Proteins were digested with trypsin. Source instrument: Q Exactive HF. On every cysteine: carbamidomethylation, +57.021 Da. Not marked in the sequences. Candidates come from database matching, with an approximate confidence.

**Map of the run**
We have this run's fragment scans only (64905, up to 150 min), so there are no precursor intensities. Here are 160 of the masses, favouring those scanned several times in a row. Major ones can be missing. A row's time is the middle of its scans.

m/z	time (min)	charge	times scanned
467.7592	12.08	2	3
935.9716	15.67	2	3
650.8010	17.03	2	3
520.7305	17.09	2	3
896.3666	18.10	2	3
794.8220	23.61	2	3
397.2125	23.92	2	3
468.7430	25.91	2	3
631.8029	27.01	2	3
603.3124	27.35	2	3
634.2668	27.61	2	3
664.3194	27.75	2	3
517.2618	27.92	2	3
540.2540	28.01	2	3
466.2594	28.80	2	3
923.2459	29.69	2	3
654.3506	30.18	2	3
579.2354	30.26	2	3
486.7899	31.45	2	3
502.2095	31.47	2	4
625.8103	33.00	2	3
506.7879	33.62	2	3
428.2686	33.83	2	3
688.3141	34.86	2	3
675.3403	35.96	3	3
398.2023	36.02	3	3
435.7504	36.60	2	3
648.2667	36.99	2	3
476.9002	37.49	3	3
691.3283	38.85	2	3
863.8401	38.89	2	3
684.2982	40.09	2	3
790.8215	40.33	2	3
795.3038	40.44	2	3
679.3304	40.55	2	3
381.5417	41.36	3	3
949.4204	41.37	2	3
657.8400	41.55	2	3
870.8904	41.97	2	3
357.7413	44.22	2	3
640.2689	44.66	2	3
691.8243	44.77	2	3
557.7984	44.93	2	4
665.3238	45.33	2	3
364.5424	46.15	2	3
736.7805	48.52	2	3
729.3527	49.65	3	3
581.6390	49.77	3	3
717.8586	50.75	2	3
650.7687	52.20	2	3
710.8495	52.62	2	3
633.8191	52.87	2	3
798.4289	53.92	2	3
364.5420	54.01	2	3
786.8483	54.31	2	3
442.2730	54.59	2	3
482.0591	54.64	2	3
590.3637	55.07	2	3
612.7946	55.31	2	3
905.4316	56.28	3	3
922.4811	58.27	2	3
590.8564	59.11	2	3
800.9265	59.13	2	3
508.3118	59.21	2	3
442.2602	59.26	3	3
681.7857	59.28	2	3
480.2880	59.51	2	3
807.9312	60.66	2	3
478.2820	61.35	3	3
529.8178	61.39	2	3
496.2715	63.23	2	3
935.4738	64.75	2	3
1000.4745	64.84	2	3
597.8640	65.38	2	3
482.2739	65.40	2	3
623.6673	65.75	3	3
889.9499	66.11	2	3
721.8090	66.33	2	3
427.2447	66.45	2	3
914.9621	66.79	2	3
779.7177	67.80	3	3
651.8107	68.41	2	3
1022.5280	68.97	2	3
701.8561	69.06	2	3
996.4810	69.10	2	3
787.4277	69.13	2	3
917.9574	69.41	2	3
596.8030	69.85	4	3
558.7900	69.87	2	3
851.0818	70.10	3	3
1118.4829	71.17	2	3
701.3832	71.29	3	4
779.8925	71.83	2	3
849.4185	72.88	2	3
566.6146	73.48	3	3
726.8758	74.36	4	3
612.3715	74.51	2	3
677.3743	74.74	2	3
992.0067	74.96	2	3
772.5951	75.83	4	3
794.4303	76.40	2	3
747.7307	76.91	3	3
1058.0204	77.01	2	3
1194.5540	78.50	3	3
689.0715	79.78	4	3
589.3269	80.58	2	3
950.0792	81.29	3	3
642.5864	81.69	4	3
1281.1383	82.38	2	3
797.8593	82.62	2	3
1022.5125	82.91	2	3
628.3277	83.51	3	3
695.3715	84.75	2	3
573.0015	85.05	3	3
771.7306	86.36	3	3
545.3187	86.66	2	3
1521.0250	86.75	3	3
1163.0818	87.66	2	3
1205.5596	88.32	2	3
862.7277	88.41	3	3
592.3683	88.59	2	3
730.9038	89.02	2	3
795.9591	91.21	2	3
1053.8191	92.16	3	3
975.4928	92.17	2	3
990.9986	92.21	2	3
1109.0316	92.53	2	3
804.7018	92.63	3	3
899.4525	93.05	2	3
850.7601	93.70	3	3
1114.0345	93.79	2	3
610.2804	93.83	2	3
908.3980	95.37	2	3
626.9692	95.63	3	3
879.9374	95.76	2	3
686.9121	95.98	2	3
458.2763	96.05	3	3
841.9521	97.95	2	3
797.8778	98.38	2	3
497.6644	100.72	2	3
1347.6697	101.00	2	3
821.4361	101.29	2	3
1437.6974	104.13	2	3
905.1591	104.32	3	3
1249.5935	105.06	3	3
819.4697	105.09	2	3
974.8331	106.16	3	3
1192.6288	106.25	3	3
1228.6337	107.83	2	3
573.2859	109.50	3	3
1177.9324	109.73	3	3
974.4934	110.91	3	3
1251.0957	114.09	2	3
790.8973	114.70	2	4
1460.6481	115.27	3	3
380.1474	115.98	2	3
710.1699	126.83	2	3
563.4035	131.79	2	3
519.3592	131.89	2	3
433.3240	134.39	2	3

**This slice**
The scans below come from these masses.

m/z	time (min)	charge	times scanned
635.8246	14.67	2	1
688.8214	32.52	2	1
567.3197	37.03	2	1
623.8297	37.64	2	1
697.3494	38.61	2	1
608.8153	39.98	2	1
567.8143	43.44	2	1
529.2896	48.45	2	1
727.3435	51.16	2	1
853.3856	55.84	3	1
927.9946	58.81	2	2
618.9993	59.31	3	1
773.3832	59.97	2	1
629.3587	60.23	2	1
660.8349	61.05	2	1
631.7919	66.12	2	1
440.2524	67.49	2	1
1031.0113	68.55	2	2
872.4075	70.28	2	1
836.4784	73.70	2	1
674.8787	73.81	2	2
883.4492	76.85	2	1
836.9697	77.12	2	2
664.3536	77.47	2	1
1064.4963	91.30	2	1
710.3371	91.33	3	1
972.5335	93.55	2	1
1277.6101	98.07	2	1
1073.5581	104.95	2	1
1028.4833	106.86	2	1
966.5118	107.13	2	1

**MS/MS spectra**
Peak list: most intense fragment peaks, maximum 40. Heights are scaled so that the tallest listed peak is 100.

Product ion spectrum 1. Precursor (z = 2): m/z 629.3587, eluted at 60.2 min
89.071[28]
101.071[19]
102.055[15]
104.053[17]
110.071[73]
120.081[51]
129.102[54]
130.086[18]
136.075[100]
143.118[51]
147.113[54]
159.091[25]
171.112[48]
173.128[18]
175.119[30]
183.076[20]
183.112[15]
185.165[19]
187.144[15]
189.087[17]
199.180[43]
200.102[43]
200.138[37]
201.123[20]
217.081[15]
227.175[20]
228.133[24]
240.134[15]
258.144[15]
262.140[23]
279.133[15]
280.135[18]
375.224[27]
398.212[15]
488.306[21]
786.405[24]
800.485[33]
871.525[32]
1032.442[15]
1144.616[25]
Candidates:
1. LGSEAAQLILDK (firm)
Matched peaks: 147.113 -> y_1+, 262.140 -> y_2+, 375.224 -> y_3+, 488.306 -> y_4+, 800.485 -> y_7+, 871.525 -> y_8+, 1144.616 -> y_11+, 171.112 -> b_2+, 258.144 -> b_3+, 129.102 -> y_1-H2O+, 130.086 -> y_1-NH3+, 240.134 -> b_3-H2O+, 143.118 -> a_2+, 101.071 -> imm Q, 102.055 -> imm E

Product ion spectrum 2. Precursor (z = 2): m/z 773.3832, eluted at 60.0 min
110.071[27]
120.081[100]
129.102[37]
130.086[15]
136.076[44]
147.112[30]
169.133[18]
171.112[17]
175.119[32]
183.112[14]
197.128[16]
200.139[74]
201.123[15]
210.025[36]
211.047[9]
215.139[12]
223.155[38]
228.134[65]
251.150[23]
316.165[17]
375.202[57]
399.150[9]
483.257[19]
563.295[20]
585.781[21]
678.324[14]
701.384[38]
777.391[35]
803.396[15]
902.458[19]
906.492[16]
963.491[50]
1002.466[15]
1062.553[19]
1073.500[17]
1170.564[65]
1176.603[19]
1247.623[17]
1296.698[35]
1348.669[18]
Candidates:
1. NLFPADDAPQELSK with an M+1 precursor (good)
Matched peaks: 147.112 -> y_1+, 701.384 -> y_6+, 1002.466 -> y_9+, 1073.500 -> y_10+, 1170.564 -> y_11+, 585.781 -> y_11++, 228.134 -> b_2+, 375.202 -> b_3+, 129.102 -> y_1-H2O+, 130.086 -> y_1-NH3+, 200.139 -> a_2+, 183.112 -> internal LS-H2O, 201.123 -> internal LS, 316.165 -> internal FPA, 399.150 -> internal PADD, 120.081 -> imm F

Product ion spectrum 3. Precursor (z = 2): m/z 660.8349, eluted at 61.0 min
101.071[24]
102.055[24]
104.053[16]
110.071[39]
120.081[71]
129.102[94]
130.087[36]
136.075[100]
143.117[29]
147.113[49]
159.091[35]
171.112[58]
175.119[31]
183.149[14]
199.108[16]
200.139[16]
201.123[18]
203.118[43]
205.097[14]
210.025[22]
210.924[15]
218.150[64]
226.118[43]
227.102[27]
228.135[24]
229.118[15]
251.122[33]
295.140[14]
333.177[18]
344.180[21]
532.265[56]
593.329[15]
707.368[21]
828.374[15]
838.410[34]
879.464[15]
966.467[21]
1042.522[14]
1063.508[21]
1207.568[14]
Candidates:
1. IGSPQMNFLDAK (firm)
Matched peaks: 147.113 -> y_1+, 218.150 -> y_2+, 333.177 -> y_3+, 593.329 -> y_5+, 707.368 -> y_6+, 838.410 -> y_7+, 966.467 -> y_8+, 532.265 -> y_9++, 1207.568 -> y_11+, 171.112 -> b_2+, 129.102 -> y_1-H2O+, 130.087 -> y_1-NH3+, 200.139 -> y_2-H2O+, 201.123 -> y_2-NH3+, 143.117 -> a_2+, 226.118 -> internal PQ, 229.118 -> internal LD, 101.071 -> imm Q, 104.053 -> imm M, 120.081 -> imm F

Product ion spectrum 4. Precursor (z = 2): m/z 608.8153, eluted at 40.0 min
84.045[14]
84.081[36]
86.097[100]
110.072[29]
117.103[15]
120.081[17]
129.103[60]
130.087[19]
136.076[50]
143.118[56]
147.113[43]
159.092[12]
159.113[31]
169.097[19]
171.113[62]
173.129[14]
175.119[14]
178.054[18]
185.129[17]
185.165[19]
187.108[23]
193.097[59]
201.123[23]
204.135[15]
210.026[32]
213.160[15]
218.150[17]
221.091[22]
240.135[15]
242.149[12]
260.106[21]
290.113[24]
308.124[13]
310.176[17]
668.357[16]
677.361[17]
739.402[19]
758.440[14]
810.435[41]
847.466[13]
Candidates:
1. YGSAVASYLGTK (fair)
2. YGSVAASYLGTK (speculative)
The peaks leave doubt about the order of one residue pair.
Matched peaks for the leading candidate: 147.113 -> y_1+, 668.357 -> y_6+, 739.402 -> y_7+, 221.091 -> b_2+, 308.124 -> b_3+, 129.103 -> y_1-H2O+, 130.087 -> y_1-NH3+, 290.113 -> b_3-H2O+, 193.097 -> a_2+, 242.149 -> internal AVA, 84.081 -> imm K-NH3, 86.097 -> imm L/I, 136.076 -> imm Y

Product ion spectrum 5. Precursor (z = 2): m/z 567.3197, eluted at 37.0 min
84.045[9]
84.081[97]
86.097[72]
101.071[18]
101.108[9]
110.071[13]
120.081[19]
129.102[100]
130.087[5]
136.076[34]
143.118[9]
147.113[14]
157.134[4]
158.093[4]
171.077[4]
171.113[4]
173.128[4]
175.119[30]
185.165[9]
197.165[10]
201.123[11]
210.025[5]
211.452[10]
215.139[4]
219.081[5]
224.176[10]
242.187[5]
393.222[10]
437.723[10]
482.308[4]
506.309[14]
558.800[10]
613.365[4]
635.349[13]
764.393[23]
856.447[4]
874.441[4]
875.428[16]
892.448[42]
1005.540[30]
Candidates:
1. KLQEELFAR (firm)
Matched peaks: 175.119 -> y_1+, 393.222 -> y_3+, 506.309 -> y_4+, 635.349 -> y_5+, 764.393 -> y_6+, 892.448 -> y_7+, 1005.540 -> y_8+, 242.187 -> b_2+, 158.093 -> y_1-NH3+, 874.441 -> y_7-H2O+, 875.428 -> y_7-NH3+, 437.723 -> y_7-H2O++, 224.176 -> b_2-H2O+, 101.108 -> a_1+, 558.800 -> precursor-NH3++, 84.045 -> imm E-H2O, 84.081 -> imm K-NH3, 86.097 -> imm L/I, 101.071 -> imm Q, 120.081 -> imm F

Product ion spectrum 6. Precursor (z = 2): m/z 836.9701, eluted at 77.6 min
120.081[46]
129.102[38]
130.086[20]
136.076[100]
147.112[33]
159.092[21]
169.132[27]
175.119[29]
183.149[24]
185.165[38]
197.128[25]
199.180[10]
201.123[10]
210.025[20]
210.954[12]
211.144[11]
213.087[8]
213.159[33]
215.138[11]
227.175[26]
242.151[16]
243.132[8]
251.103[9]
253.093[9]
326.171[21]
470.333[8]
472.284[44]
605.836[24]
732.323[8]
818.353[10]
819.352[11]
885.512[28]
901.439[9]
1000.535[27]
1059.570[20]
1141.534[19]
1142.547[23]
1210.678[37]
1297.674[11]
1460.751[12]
Candidates:
1. LVYSPLN[+0.9840]GSGLVPVTR (good)
Matched peaks: 175.119 -> y_1+, 472.284 -> y_4+, 885.512 -> y_9+, 1000.535 -> y_10+, 1210.678 -> y_12+, 605.836 -> y_12++, 1460.751 -> y_14+, 213.159 -> b_2+, 185.165 -> a_2+, 169.132 -> internal VP-CO, 183.149 -> internal PL-CO, 197.128 -> internal VP, 201.123 -> internal VT, 211.144 -> internal PL, 251.103 -> internal YS, 326.171 -> internal PLN[+0.9840], 136.076 -> imm Y

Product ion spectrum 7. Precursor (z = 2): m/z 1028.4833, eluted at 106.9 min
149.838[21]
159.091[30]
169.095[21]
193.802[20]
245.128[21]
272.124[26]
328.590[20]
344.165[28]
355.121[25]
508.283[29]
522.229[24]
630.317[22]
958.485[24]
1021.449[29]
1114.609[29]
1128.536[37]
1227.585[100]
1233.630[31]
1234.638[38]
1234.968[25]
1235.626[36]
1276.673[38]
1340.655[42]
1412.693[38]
Candidates:
1. EGDAAAEAIVQEFSEYLGR with an M+1 precursor (tentative)
Matched peaks: 508.283 -> y_4+, 1128.536 -> y_9+, 1227.585 -> y_10+, 355.121 -> b_4-H2O+, 272.124 -> internal AAE

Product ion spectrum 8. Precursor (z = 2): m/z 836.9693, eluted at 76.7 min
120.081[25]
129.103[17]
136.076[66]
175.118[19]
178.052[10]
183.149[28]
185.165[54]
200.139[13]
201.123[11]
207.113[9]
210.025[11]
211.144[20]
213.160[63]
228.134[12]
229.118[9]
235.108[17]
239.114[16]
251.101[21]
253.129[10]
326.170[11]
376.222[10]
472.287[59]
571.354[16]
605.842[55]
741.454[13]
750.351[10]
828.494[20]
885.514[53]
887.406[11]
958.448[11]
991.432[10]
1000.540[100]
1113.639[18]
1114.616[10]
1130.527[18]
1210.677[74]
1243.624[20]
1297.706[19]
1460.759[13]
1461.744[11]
Same precursor as scan 6. Recurring here: that scan's b_2+, y_1+, y_4+, y_9+, y_10+, y_12+, y_12++ and y_14+.
Candidates:
1. LVYSPLN[+0.9840]GSGLVPVTR (firm)
Matched peaks: 175.118 -> y_1+, 472.287 -> y_4+, 571.354 -> y_5+, 741.454 -> y_7+, 828.494 -> y_8+, 885.514 -> y_9+, 1000.540 -> y_10+, 1210.677 -> y_12+, 605.842 -> y_12++, 1297.706 -> y_13+, 1460.759 -> y_14+, 213.160 -> b_2+, 376.222 -> b_3+, 185.165 -> a_2+, 183.149 -> internal PL-CO, 201.123 -> internal VT, 211.144 -> internal PL, 229.118 -> internal LN[+0.9840], 251.101 -> internal YS, 326.170 -> internal PLN[+0.9840], 136.076 -> imm Y

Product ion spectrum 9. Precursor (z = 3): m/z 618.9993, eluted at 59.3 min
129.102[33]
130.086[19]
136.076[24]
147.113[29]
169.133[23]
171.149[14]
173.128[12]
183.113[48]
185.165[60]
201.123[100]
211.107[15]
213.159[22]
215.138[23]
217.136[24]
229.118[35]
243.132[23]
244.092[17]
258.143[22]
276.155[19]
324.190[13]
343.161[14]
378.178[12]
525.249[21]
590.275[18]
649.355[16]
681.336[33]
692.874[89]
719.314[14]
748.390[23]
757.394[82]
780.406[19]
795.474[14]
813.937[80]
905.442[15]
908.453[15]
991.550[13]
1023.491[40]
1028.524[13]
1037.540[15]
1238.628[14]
Candidates:
1. EVLESLRPVIEANEEK (firm)
Matched peaks: 147.113 -> y_1+, 276.155 -> y_2+, 590.275 -> y_5+, 719.314 -> y_6+, 1028.524 -> y_9+, 649.355 -> y_11++, 692.874 -> y_12++, 757.394 -> y_13++, 813.937 -> y_14++, 229.118 -> b_2+, 129.102 -> y_1-H2O+, 130.086 -> y_1-NH3+, 258.143 -> y_2-H2O+, 748.390 -> y_13-H2O++, 211.107 -> b_2-H2O+, 324.190 -> b_3-H2O+, 201.123 -> a_2+, 215.138 -> internal LE-CO, 243.132 -> internal LE, 244.092 -> internal NE
Probably co-isolated: VLDGAVGVFCAK/2 at m/z 618.33, with 213.159 -> b_2+, 378.178 -> y_3+, 525.249 -> y_4+, 681.336 -> y_6+, 780.406 -> y_7+, 1023.491 -> y_10+

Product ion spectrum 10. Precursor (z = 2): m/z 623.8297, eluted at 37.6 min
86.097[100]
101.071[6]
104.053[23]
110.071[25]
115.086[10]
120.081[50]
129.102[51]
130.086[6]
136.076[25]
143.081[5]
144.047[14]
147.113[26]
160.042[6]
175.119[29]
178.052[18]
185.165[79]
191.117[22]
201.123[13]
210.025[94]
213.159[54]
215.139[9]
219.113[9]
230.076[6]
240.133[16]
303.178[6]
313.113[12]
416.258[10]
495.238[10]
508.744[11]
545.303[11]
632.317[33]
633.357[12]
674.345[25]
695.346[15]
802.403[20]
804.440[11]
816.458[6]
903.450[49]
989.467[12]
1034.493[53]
Candidates:
1. VLMTQEEIQR (firm)
Matched peaks: 175.119 -> y_1+, 303.178 -> y_2+, 416.258 -> y_3+, 545.303 -> y_4+, 674.345 -> y_5+, 802.403 -> y_6+, 903.450 -> y_7+, 1034.493 -> y_8+, 213.159 -> b_2+, 508.744 -> y_8-H2O++, 185.165 -> a_2+, 86.097 -> imm L/I, 101.071 -> imm Q, 104.053 -> imm M

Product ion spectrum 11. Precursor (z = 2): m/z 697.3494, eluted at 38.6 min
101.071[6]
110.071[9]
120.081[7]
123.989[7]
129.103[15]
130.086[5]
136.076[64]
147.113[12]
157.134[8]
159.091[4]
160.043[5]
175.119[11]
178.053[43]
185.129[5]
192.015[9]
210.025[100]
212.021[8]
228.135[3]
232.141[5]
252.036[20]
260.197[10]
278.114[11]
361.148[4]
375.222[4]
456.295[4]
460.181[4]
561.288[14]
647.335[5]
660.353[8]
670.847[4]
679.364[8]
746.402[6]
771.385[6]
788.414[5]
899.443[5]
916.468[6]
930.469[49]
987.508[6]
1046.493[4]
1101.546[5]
Candidates:
1. GAYNAQQVGEDLK with an M+1 precursor (good)
Matched peaks: 147.113 -> y_1+, 260.197 -> y_2+, 375.222 -> y_3+, 561.288 -> y_5+, 660.353 -> y_6+, 788.414 -> y_7+, 916.468 -> y_8+, 987.508 -> y_9+, 1101.546 -> y_10+, 129.103 -> y_1-H2O+, 130.086 -> y_1-NH3+, 771.385 -> y_7-NH3+, 899.443 -> y_8-NH3+, 460.181 -> b_5-NH3+, 101.071 -> a_2+, 136.076 -> imm Y

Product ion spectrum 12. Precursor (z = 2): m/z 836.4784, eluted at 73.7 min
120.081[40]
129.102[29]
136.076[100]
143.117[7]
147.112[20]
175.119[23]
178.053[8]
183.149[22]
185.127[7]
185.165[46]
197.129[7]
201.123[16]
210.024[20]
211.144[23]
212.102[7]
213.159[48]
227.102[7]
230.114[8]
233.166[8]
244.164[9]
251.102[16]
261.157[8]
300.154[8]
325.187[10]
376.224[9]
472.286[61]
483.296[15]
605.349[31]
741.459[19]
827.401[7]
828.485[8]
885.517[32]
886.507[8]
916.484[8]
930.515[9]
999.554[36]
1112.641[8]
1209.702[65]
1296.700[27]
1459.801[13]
Against scan 8, this peptide measures about 0.98 Da lighter. Shared peaks include scan 8's b_2+, b_3+, y_1+, y_4+, y_7+, y_8+ and y_9+. Shifted by that mass, divided by the ion's charge: that scan's y_10+ to 999.554, y_12+ to 1209.702, y_12++ to 605.349, y_14+ to 1459.801.
Candidates:
1. LVYSPLNGSGLVPVTR (firm)
Matched peaks: 175.119 -> y_1+, 472.286 -> y_4+, 741.459 -> y_7+, 828.485 -> y_8+, 885.517 -> y_9+, 999.554 -> y_10+, 1112.641 -> y_11+, 1209.702 -> y_12+, 605.349 -> y_12++, 1459.801 -> y_14+, 213.159 -> b_2+, 376.224 -> b_3+, 185.165 -> a_2+, 183.149 -> internal PL-CO, 197.129 -> internal VP, 201.123 -> internal VT, 211.144 -> internal PL, 251.102 -> internal YS, 325.187 -> internal PLN, 136.076 -> imm Y

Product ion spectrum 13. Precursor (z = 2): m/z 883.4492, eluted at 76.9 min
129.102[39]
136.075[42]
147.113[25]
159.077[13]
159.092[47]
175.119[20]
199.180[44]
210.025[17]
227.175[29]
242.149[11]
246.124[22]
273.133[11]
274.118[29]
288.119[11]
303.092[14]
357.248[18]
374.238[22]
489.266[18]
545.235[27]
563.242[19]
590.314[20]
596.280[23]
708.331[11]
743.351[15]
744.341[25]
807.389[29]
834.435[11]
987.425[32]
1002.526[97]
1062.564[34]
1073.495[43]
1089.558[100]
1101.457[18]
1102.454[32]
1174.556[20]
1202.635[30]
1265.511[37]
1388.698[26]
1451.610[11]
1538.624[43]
Candidates:
1. GAFTGEISPAMLTDAGVK with an M+1 precursor (firm)
Matched peaks: 147.113 -> y_1+, 374.238 -> y_4+, 489.266 -> y_5+, 590.314 -> y_6+, 834.435 -> y_8+, 1002.526 -> y_10+, 1089.558 -> y_11+, 1202.635 -> y_12+, 1388.698 -> y_14+, 563.242 -> b_6+, 129.102 -> y_1-H2O+, 545.235 -> b_6-H2O+, 288.119 -> internal TGE

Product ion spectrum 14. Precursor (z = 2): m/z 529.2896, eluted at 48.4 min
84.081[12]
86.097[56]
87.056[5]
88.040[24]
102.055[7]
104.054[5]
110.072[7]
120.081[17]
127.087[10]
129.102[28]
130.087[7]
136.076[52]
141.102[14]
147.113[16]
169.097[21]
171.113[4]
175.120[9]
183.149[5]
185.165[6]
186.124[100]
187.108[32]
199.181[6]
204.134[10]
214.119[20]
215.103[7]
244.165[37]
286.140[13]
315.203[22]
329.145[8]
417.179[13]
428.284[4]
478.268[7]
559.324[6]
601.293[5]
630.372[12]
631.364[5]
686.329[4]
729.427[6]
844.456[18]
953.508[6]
Candidates:
1. NVDVAMIAPK (firm)
Matched peaks: 147.113 -> y_1+, 244.165 -> y_2+, 315.203 -> y_3+, 428.284 -> y_4+, 559.324 -> y_5+, 630.372 -> y_6+, 729.427 -> y_7+, 844.456 -> y_8+, 214.119 -> b_2+, 329.145 -> b_3+, 129.102 -> y_1-H2O+, 130.087 -> y_1-NH3+, 87.056 -> a_1+, 186.124 -> a_2+, 141.102 -> internal AP-CO, 169.097 -> internal AP, 171.113 -> internal VA, 187.108 -> internal VD-CO, 215.103 -> internal VD, 286.140 -> internal DVA, 417.179 -> internal DVAM, 84.081 -> imm K-NH3, 86.097 -> imm L/I, 88.040 -> imm D, 104.054 -> imm M

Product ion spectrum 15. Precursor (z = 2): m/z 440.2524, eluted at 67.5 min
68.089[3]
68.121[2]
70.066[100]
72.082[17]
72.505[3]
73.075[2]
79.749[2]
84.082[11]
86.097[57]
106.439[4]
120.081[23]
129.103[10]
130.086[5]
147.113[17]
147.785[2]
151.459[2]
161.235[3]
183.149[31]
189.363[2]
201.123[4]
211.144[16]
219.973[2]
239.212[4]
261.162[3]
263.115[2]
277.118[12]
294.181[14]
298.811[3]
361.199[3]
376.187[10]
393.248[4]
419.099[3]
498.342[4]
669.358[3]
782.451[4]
Candidates:
1. PLFEVFK (firm)
Matched peaks: 147.113 -> y_1+, 294.181 -> y_2+, 393.248 -> y_3+, 669.358 -> y_5+, 782.451 -> y_6+, 211.144 -> b_2+, 129.103 -> y_1-H2O+, 130.086 -> y_1-NH3+, 183.149 -> a_2+, 261.162 -> internal LF, 277.118 -> internal FE, 376.187 -> internal FEV, 70.066 -> imm P, 72.082 -> imm V, 84.082 -> imm K-NH3, 86.097 -> imm L/I, 120.081 -> imm F

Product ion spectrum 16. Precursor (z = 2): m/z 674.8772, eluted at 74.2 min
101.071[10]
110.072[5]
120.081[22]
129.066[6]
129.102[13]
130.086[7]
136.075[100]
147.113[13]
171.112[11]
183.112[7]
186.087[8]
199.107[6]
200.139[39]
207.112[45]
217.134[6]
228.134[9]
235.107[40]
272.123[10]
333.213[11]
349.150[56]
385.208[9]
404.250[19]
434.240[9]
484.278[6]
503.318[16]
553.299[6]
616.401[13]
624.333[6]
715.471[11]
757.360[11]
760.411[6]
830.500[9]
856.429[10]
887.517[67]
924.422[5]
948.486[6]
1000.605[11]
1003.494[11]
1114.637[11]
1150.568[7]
Candidates:
1. YANIGDVIVASVK (firm)
Matched peaks: 147.113 -> y_1+, 333.213 -> y_3+, 404.250 -> y_4+, 503.318 -> y_5+, 616.401 -> y_6+, 715.471 -> y_7+, 830.500 -> y_8+, 887.517 -> y_9+, 1000.605 -> y_10+, 1114.637 -> y_11+, 235.107 -> b_2+, 349.150 -> b_3+, 129.102 -> y_1-H2O+, 130.086 -> y_1-NH3+, 207.112 -> a_2+, 171.112 -> internal IG, 186.087 -> internal AN, 200.139 -> internal NI-CO, 228.134 -> internal NI, 272.123 -> internal GDV, 385.208 -> internal IGDV, 136.075 -> imm Y

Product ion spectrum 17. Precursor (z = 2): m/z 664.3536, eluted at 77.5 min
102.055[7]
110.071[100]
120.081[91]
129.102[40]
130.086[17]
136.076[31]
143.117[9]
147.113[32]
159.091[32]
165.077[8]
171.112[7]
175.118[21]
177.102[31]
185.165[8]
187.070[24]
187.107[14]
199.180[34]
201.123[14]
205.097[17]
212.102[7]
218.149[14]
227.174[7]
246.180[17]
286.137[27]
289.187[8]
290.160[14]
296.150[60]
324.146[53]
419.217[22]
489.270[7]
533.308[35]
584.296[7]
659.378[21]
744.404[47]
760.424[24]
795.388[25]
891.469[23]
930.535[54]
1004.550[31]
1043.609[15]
Candidates:
1. HWLFPNPFAAK (firm)
Matched peaks: 147.113 -> y_1+, 218.149 -> y_2+, 289.187 -> y_3+, 533.308 -> y_5+, 744.404 -> y_7+, 891.469 -> y_8+, 1004.550 -> y_9+, 324.146 -> b_2+, 584.296 -> b_4+, 795.388 -> b_6+, 129.102 -> y_1-H2O+, 130.086 -> y_1-NH3+, 201.123 -> y_2-NH3+, 419.217 -> b_3-H2O+, 296.150 -> a_2+, 212.102 -> internal PN, 110.071 -> imm H, 120.081 -> imm F, 159.091 -> imm W

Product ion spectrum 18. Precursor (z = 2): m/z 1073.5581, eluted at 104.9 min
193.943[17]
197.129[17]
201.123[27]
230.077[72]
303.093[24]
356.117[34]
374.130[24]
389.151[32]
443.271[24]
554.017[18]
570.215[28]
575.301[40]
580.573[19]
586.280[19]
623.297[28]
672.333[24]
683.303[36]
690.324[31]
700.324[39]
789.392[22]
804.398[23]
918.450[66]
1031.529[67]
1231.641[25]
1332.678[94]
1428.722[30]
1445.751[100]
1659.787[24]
Candidates:
1. NDGSVNILTSLLEVDDVDVK with an M+1 precursor (firm)
Matched peaks: 575.301 -> y_5+, 690.324 -> y_6+, 789.392 -> y_7+, 918.450 -> y_8+, 1031.529 -> y_9+, 1231.641 -> y_11+, 1332.678 -> y_12+, 1445.751 -> y_13+, 230.077 -> b_2+, 374.130 -> b_4+, 700.324 -> b_7+, 672.333 -> y_6-H2O+, 1428.722 -> y_13-NH3+, 356.117 -> b_4-H2O+, 570.215 -> b_6-NH3+, 683.303 -> b_7-NH3+, 201.123 -> internal SL

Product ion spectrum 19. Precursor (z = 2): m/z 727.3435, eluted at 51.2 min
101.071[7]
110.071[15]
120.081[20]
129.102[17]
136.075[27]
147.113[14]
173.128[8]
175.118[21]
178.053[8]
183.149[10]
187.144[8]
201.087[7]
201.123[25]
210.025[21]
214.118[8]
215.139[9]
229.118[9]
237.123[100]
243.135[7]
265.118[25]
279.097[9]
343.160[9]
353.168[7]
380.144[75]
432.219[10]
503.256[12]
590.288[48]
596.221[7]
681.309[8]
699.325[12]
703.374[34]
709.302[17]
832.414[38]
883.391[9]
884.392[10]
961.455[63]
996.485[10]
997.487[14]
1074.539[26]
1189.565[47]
Candidates:
1. TYDIEEISAEQR (firm)
Matched peaks: 175.118 -> y_1+, 432.219 -> y_3+, 503.256 -> y_4+, 590.288 -> y_5+, 703.374 -> y_6+, 832.414 -> y_7+, 961.455 -> y_8+, 1074.539 -> y_9+, 1189.565 -> y_10+, 265.118 -> b_2+, 380.144 -> b_3+, 237.123 -> a_2+, 173.128 -> internal IS-CO, 201.087 -> internal AE, 201.123 -> internal IS, 215.139 -> internal IE-CO, 229.118 -> internal DI, 243.135 -> internal IE, 279.097 -> internal YD, 101.071 -> imm Q, 136.075 -> imm Y

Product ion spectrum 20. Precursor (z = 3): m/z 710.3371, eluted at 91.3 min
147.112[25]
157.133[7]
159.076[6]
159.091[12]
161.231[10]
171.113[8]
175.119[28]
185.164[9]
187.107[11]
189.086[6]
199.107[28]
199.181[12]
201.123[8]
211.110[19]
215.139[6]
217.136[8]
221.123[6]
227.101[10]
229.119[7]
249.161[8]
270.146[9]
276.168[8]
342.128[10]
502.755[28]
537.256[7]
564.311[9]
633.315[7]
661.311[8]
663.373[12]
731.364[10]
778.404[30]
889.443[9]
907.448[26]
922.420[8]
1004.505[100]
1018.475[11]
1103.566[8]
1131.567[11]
Candidates:
1. DSYPTEQGFVPEDVFLER with an M+1 precursor (good)
Matched peaks: 175.119 -> y_1+, 564.311 -> y_4+, 663.373 -> y_5+, 778.404 -> y_6+, 907.448 -> y_7+, 1004.505 -> y_8+, 502.755 -> y_8++, 1103.566 -> y_9+, 889.443 -> y_7-H2O+, 171.113 -> internal PT-CO, 199.107 -> internal PT, 227.101 -> internal PE, 342.128 -> internal PED

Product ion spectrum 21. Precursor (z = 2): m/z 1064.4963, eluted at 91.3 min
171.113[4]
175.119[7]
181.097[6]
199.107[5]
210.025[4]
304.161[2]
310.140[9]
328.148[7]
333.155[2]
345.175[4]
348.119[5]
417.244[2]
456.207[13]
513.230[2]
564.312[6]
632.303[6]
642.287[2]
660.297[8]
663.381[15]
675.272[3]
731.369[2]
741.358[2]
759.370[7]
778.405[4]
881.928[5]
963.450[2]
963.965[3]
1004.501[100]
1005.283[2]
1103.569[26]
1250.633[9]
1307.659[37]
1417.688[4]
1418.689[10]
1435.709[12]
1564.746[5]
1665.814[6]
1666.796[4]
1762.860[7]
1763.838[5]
Candidates:
1. DSYPTEQGFVPEDVFLER (firm)
Matched peaks: 175.119 -> y_1+, 304.161 -> y_2+, 417.244 -> y_3+, 564.312 -> y_4+, 663.381 -> y_5+, 778.405 -> y_6+, 1004.501 -> y_8+, 1103.569 -> y_9+, 1250.633 -> y_10+, 1307.659 -> y_11+, 1435.709 -> y_12+, 1564.746 -> y_13+, 1665.814 -> y_14+, 1762.860 -> y_15+, 881.928 -> y_15++, 1418.689 -> y_12-NH3+, 348.119 -> b_3-H2O+, 171.113 -> internal PT-CO, 181.097 -> internal PT-H2O, 199.107 -> internal PT, 310.140 -> internal PTE-H2O, 328.148 -> internal PTE, 333.155 -> internal QGF, 456.207 -> internal PTEQ, 513.230 -> internal PTEQG, 660.297 -> internal PTEQGF

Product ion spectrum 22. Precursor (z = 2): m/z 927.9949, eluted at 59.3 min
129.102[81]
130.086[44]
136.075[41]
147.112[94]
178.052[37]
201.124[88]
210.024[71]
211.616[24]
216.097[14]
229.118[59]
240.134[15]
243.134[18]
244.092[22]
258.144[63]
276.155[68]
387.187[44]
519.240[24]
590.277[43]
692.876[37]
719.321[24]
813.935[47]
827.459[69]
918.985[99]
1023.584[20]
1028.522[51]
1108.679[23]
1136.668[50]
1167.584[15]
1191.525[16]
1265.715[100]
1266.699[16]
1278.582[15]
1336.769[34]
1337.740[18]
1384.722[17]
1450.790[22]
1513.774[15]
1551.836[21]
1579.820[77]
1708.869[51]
The same neutral mass as scan 9, in a different charge state and at about the same time. Shared peaks include that scan's b_2+, y_1+, y_2+, y_5+, y_6+, y_9+, y_12++ and y_14++.
Candidates:
1. EVLESLRPVIEANEEK (firm)
Matched peaks: 147.112 -> y_1+, 276.155 -> y_2+, 519.240 -> y_4+, 590.277 -> y_5+, 719.321 -> y_6+, 1028.522 -> y_9+, 692.876 -> y_12++, 1513.774 -> y_13+, 813.935 -> y_14++, 229.118 -> b_2+, 827.459 -> b_7+, 1023.584 -> b_9+, 1136.668 -> b_10+, 1265.715 -> b_11+, 1450.790 -> b_13+, 1579.820 -> b_14+, 1708.869 -> b_15+, 129.102 -> y_1-H2O+, 130.086 -> y_1-NH3+, 258.144 -> y_2-H2O+, 387.187 -> y_3-H2O+, 1167.584 -> y_10-NH3+, 201.124 -> a_2+, 1551.836 -> a_14+, 918.985 -> precursor-H2O++, 216.097 -> internal NE-CO, 243.134 -> internal LE, 244.092 -> internal NE

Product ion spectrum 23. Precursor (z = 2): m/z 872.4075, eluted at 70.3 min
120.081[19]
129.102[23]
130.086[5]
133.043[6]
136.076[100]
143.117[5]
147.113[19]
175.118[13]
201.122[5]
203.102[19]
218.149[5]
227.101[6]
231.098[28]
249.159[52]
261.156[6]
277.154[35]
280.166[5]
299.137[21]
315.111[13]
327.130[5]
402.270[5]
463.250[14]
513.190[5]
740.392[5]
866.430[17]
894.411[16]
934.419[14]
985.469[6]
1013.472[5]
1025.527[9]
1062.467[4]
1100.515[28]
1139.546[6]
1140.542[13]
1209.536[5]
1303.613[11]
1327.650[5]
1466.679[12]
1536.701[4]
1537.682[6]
Candidates:
1. TEADGGISFGDYELAAK (good)
Matched peaks: 147.113 -> y_1+, 218.149 -> y_2+, 402.270 -> y_4+, 866.430 -> y_8+, 1100.515 -> y_10+, 1327.650 -> y_13+, 231.098 -> b_2+, 129.102 -> y_1-H2O+, 130.086 -> y_1-NH3+, 201.122 -> y_2-NH3+, 513.190 -> b_6-H2O+, 203.102 -> a_2+, 120.081 -> imm F, 136.076 -> imm Y

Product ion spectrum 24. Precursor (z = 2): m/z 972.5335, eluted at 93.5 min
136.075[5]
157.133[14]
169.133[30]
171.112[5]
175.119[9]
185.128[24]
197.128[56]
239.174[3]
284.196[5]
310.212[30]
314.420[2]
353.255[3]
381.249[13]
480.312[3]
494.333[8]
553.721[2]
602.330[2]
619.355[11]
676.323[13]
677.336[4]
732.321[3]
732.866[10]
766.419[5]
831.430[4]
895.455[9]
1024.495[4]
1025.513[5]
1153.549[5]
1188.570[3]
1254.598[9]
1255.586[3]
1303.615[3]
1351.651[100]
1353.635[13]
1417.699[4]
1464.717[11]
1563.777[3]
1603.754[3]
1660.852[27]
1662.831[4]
Candidates:
1. ALVPVLPTEEEFPYAIR (good)
Matched peaks: 175.119 -> y_1+, 619.355 -> y_5+, 766.419 -> y_6+, 895.455 -> y_7+, 1024.495 -> y_8+, 1153.549 -> y_9+, 1254.598 -> y_10+, 1351.651 -> y_11+, 676.323 -> y_11++, 1464.717 -> y_12+, 732.866 -> y_12++, 1563.777 -> y_13+, 1660.852 -> y_14+, 185.128 -> b_2+, 284.196 -> b_3+, 381.249 -> b_4+, 480.312 -> b_5+, 602.330 -> y_5-NH3+, 157.133 -> a_2+, 353.255 -> a_4+, 169.133 -> internal VP-CO, 197.128 -> internal VP, 310.212 -> internal LVP, 136.075 -> imm Y

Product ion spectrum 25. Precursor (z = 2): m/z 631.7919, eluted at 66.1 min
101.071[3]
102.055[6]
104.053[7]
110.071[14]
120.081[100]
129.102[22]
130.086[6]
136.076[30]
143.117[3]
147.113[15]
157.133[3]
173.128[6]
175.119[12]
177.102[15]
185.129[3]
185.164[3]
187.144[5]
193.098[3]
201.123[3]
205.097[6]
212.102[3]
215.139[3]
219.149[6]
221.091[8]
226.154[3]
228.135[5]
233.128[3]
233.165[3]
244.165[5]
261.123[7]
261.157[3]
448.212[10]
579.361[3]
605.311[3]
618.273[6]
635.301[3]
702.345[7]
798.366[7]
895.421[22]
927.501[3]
Candidates:
1. YGFPYVEEMK (firm)
Matched peaks: 147.113 -> y_1+, 635.301 -> y_5+, 798.366 -> y_6+, 895.421 -> y_7+, 448.212 -> y_7++, 221.091 -> b_2+, 129.102 -> y_1-H2O+, 130.086 -> y_1-NH3+, 261.123 -> y_2-NH3+, 618.273 -> y_5-NH3+, 193.098 -> a_2+, 177.102 -> internal GF-CO, 205.097 -> internal GF, 102.055 -> imm E, 104.053 -> imm M, 120.081 -> imm F, 136.076 -> imm Y

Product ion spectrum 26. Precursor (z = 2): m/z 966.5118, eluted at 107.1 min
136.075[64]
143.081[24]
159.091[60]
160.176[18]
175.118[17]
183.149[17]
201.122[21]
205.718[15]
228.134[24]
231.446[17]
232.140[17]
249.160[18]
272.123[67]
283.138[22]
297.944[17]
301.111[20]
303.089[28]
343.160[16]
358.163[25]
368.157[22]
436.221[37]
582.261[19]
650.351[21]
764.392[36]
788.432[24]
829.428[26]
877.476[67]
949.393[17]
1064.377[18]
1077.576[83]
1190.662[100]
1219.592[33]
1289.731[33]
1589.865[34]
Candidates:
1. AAEAGGADVLSLINTLTGMK (good)
Matched peaks: 436.221 -> y_4+, 650.351 -> y_6+, 764.392 -> y_7+, 877.476 -> y_8+, 1190.662 -> y_11+, 1289.731 -> y_12+, 1589.865 -> y_16+, 143.081 -> b_2+, 272.123 -> b_3+, 343.160 -> b_4+, 201.122 -> internal LS, 228.134 -> internal IN, 301.111 -> internal GGAD

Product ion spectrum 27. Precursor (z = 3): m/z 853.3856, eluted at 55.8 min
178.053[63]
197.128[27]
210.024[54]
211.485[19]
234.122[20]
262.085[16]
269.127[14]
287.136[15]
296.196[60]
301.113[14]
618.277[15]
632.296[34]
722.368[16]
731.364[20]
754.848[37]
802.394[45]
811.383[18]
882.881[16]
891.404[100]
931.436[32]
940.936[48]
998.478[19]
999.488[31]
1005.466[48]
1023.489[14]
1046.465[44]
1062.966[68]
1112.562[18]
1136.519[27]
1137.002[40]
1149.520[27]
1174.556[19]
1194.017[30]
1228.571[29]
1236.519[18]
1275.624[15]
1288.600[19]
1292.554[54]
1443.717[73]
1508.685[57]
Candidates:
1. ATNFDEVCLGYNKDEAVEEAQR (firm)
Matched peaks: 632.296 -> y_5+, 731.364 -> y_6+, 802.394 -> y_7+, 931.436 -> y_8+, 1046.465 -> y_9+, 1174.556 -> y_10+, 1288.600 -> y_11+, 1508.685 -> y_13+, 754.848 -> y_13++, 811.383 -> y_14++, 891.404 -> y_15++, 940.936 -> y_16++, 1005.466 -> y_17++, 1062.966 -> y_18++, 1136.519 -> y_19++, 287.136 -> b_3+, 882.881 -> y_15-NH3++, 269.127 -> b_3-H2O+

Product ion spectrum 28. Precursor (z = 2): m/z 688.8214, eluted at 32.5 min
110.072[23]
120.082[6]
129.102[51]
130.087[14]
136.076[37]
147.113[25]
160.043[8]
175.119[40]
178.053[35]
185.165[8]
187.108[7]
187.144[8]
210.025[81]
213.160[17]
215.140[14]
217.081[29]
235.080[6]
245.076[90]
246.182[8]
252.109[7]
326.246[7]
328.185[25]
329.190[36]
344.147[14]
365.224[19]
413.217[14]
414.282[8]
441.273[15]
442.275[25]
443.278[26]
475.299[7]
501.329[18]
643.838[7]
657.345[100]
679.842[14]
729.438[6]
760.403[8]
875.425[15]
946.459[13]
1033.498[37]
Candidates:
1. DEVSADYIAHEK (firm)
Matched peaks: 147.113 -> y_1+, 413.217 -> y_3+, 760.403 -> y_6+, 875.425 -> y_7+, 946.459 -> y_8+, 1033.498 -> y_9+, 245.076 -> b_2+, 344.147 -> b_3+, 129.102 -> y_1-H2O+, 130.087 -> y_1-NH3+, 217.081 -> a_2+, 110.072 -> imm H, 136.076 -> imm Y

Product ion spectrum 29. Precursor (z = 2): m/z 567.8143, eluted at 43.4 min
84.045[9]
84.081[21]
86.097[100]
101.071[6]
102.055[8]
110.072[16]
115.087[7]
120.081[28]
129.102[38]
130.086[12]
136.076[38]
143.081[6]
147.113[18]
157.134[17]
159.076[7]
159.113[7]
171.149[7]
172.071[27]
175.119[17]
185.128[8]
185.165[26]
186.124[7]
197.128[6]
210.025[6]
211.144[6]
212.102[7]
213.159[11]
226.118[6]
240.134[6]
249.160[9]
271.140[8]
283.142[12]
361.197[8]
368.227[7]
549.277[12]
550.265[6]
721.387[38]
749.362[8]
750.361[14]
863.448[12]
Candidates:
1. AATGLPAATSFK (good)
Matched peaks: 147.113 -> y_1+, 721.387 -> y_7+, 361.197 -> y_7++, 143.081 -> b_2+, 129.102 -> y_1-H2O+, 130.086 -> y_1-NH3+, 226.118 -> b_3-H2O+, 283.142 -> b_4-H2O+, 115.087 -> a_2+, 240.134 -> internal PAA, 84.081 -> imm K-NH3, 86.097 -> imm L/I, 120.081 -> imm F

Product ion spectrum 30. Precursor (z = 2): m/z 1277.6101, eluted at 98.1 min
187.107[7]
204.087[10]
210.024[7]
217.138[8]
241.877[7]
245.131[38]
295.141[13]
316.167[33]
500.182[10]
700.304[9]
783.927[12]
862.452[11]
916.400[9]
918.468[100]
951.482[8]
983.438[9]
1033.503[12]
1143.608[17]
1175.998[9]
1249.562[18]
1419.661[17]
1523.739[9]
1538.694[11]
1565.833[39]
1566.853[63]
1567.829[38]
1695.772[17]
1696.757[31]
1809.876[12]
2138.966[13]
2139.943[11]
Candidates:
1. EAGMEVQLFEGIESDPSVETVMR with an M+1 precursor (tentative)
Matched peaks: 918.468 -> y_8+, 1033.503 -> y_9+, 1249.562 -> y_11+, 1419.661 -> y_13+, 1695.772 -> y_15+, 500.182 -> b_5-H2O+

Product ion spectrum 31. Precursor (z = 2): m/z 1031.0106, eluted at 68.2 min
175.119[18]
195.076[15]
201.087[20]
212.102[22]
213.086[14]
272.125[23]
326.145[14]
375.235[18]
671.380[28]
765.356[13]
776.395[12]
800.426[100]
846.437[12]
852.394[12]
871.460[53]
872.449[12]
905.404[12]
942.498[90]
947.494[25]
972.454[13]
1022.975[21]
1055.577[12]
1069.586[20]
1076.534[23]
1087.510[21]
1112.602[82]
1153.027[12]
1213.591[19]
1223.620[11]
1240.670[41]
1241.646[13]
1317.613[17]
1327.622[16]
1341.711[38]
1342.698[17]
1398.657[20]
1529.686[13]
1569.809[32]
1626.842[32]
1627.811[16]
Candidates:
1. AEAYGPMTQGIAAPVNDLSR (firm)
Matched peaks: 175.119 -> y_1+, 375.235 -> y_3+, 800.426 -> y_7+, 871.460 -> y_8+, 942.498 -> y_9+, 1055.577 -> y_10+, 1112.602 -> y_11+, 1240.670 -> y_12+, 1341.711 -> y_13+, 1569.809 -> y_15+, 1626.842 -> y_16+, 201.087 -> b_2+, 272.125 -> b_3+, 1223.620 -> y_12-NH3+, 776.395 -> y_15-H2O++

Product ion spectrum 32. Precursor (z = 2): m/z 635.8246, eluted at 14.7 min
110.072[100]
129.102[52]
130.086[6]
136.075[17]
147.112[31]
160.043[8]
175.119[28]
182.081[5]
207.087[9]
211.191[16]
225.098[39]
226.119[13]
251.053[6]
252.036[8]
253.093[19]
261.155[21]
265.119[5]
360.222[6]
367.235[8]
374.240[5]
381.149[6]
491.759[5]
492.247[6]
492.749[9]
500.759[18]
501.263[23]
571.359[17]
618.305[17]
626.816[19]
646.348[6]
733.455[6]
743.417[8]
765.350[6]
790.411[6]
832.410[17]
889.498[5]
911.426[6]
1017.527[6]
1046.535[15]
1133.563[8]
Candidates:
1. HSTIGEGTQVNK (firm)
Matched peaks: 147.112 -> y_1+, 261.155 -> y_2+, 360.222 -> y_3+, 646.348 -> y_6+, 832.410 -> y_8+, 1046.535 -> y_10+, 1133.563 -> y_11+, 225.098 -> b_2+, 911.426 -> b_9+, 129.102 -> y_1-H2O+, 130.086 -> y_1-NH3+, 207.087 -> b_2-H2O+, 765.350 -> b_8-H2O+, 626.816 -> precursor-H2O++, 110.072 -> imm H

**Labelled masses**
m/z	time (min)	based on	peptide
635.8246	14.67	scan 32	HSTIGEGTQVNK
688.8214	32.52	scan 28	DEVSADYIAHEK
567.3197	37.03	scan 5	KLQEELFAR
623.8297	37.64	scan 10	VLMTQEEIQR
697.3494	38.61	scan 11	GAYNAQQVGEDLK with an M+1 precursor
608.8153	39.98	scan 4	YGSAVASYLGTK (uncertain)
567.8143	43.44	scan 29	AATGLPAATSFK
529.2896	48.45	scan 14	NVDVAMIAPK
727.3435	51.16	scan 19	TYDIEEISAEQR
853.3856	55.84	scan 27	ATNFDEVCLGYNKDEAVEEAQR
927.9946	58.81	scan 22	EVLESLRPVIEANEEK
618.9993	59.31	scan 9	EVLESLRPVIEANEEK
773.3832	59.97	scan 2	NLFPADDAPQELSK with an M+1 precursor
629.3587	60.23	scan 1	LGSEAAQLILDK
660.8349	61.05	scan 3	IGSPQMNFLDAK
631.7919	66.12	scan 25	YGFPYVEEMK
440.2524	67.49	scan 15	PLFEVFK
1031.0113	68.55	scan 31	AEAYGPMTQGIAAPVNDLSR
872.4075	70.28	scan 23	TEADGGISFGDYELAAK
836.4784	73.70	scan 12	LVYSPLNGSGLVPVTR
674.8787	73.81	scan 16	YANIGDVIVASVK
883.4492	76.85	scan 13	GAFTGEISPAMLTDAGVK with an M+1 precursor
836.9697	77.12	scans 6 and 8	LVYSPLN[+0.9840]GSGLVPVTR
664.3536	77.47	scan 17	HWLFPNPFAAK
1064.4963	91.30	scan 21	DSYPTEQGFVPEDVFLER
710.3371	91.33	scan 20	DSYPTEQGFVPEDVFLER with an M+1 precursor
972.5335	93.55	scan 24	ALVPVLPTEEEFPYAIR
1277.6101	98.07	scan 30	EAGMEVQLFEGIESDPSVETVMR with an M+1 precursor (uncertain)
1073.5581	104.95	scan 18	NDGSVNILTSLLEVDDVDVK with an M+1 precursor
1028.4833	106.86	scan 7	EGDAAAEAIVQEFSEYLGR with an M+1 precursor (uncertain)
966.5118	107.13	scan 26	AAEAGGADVLSLINTLTGMK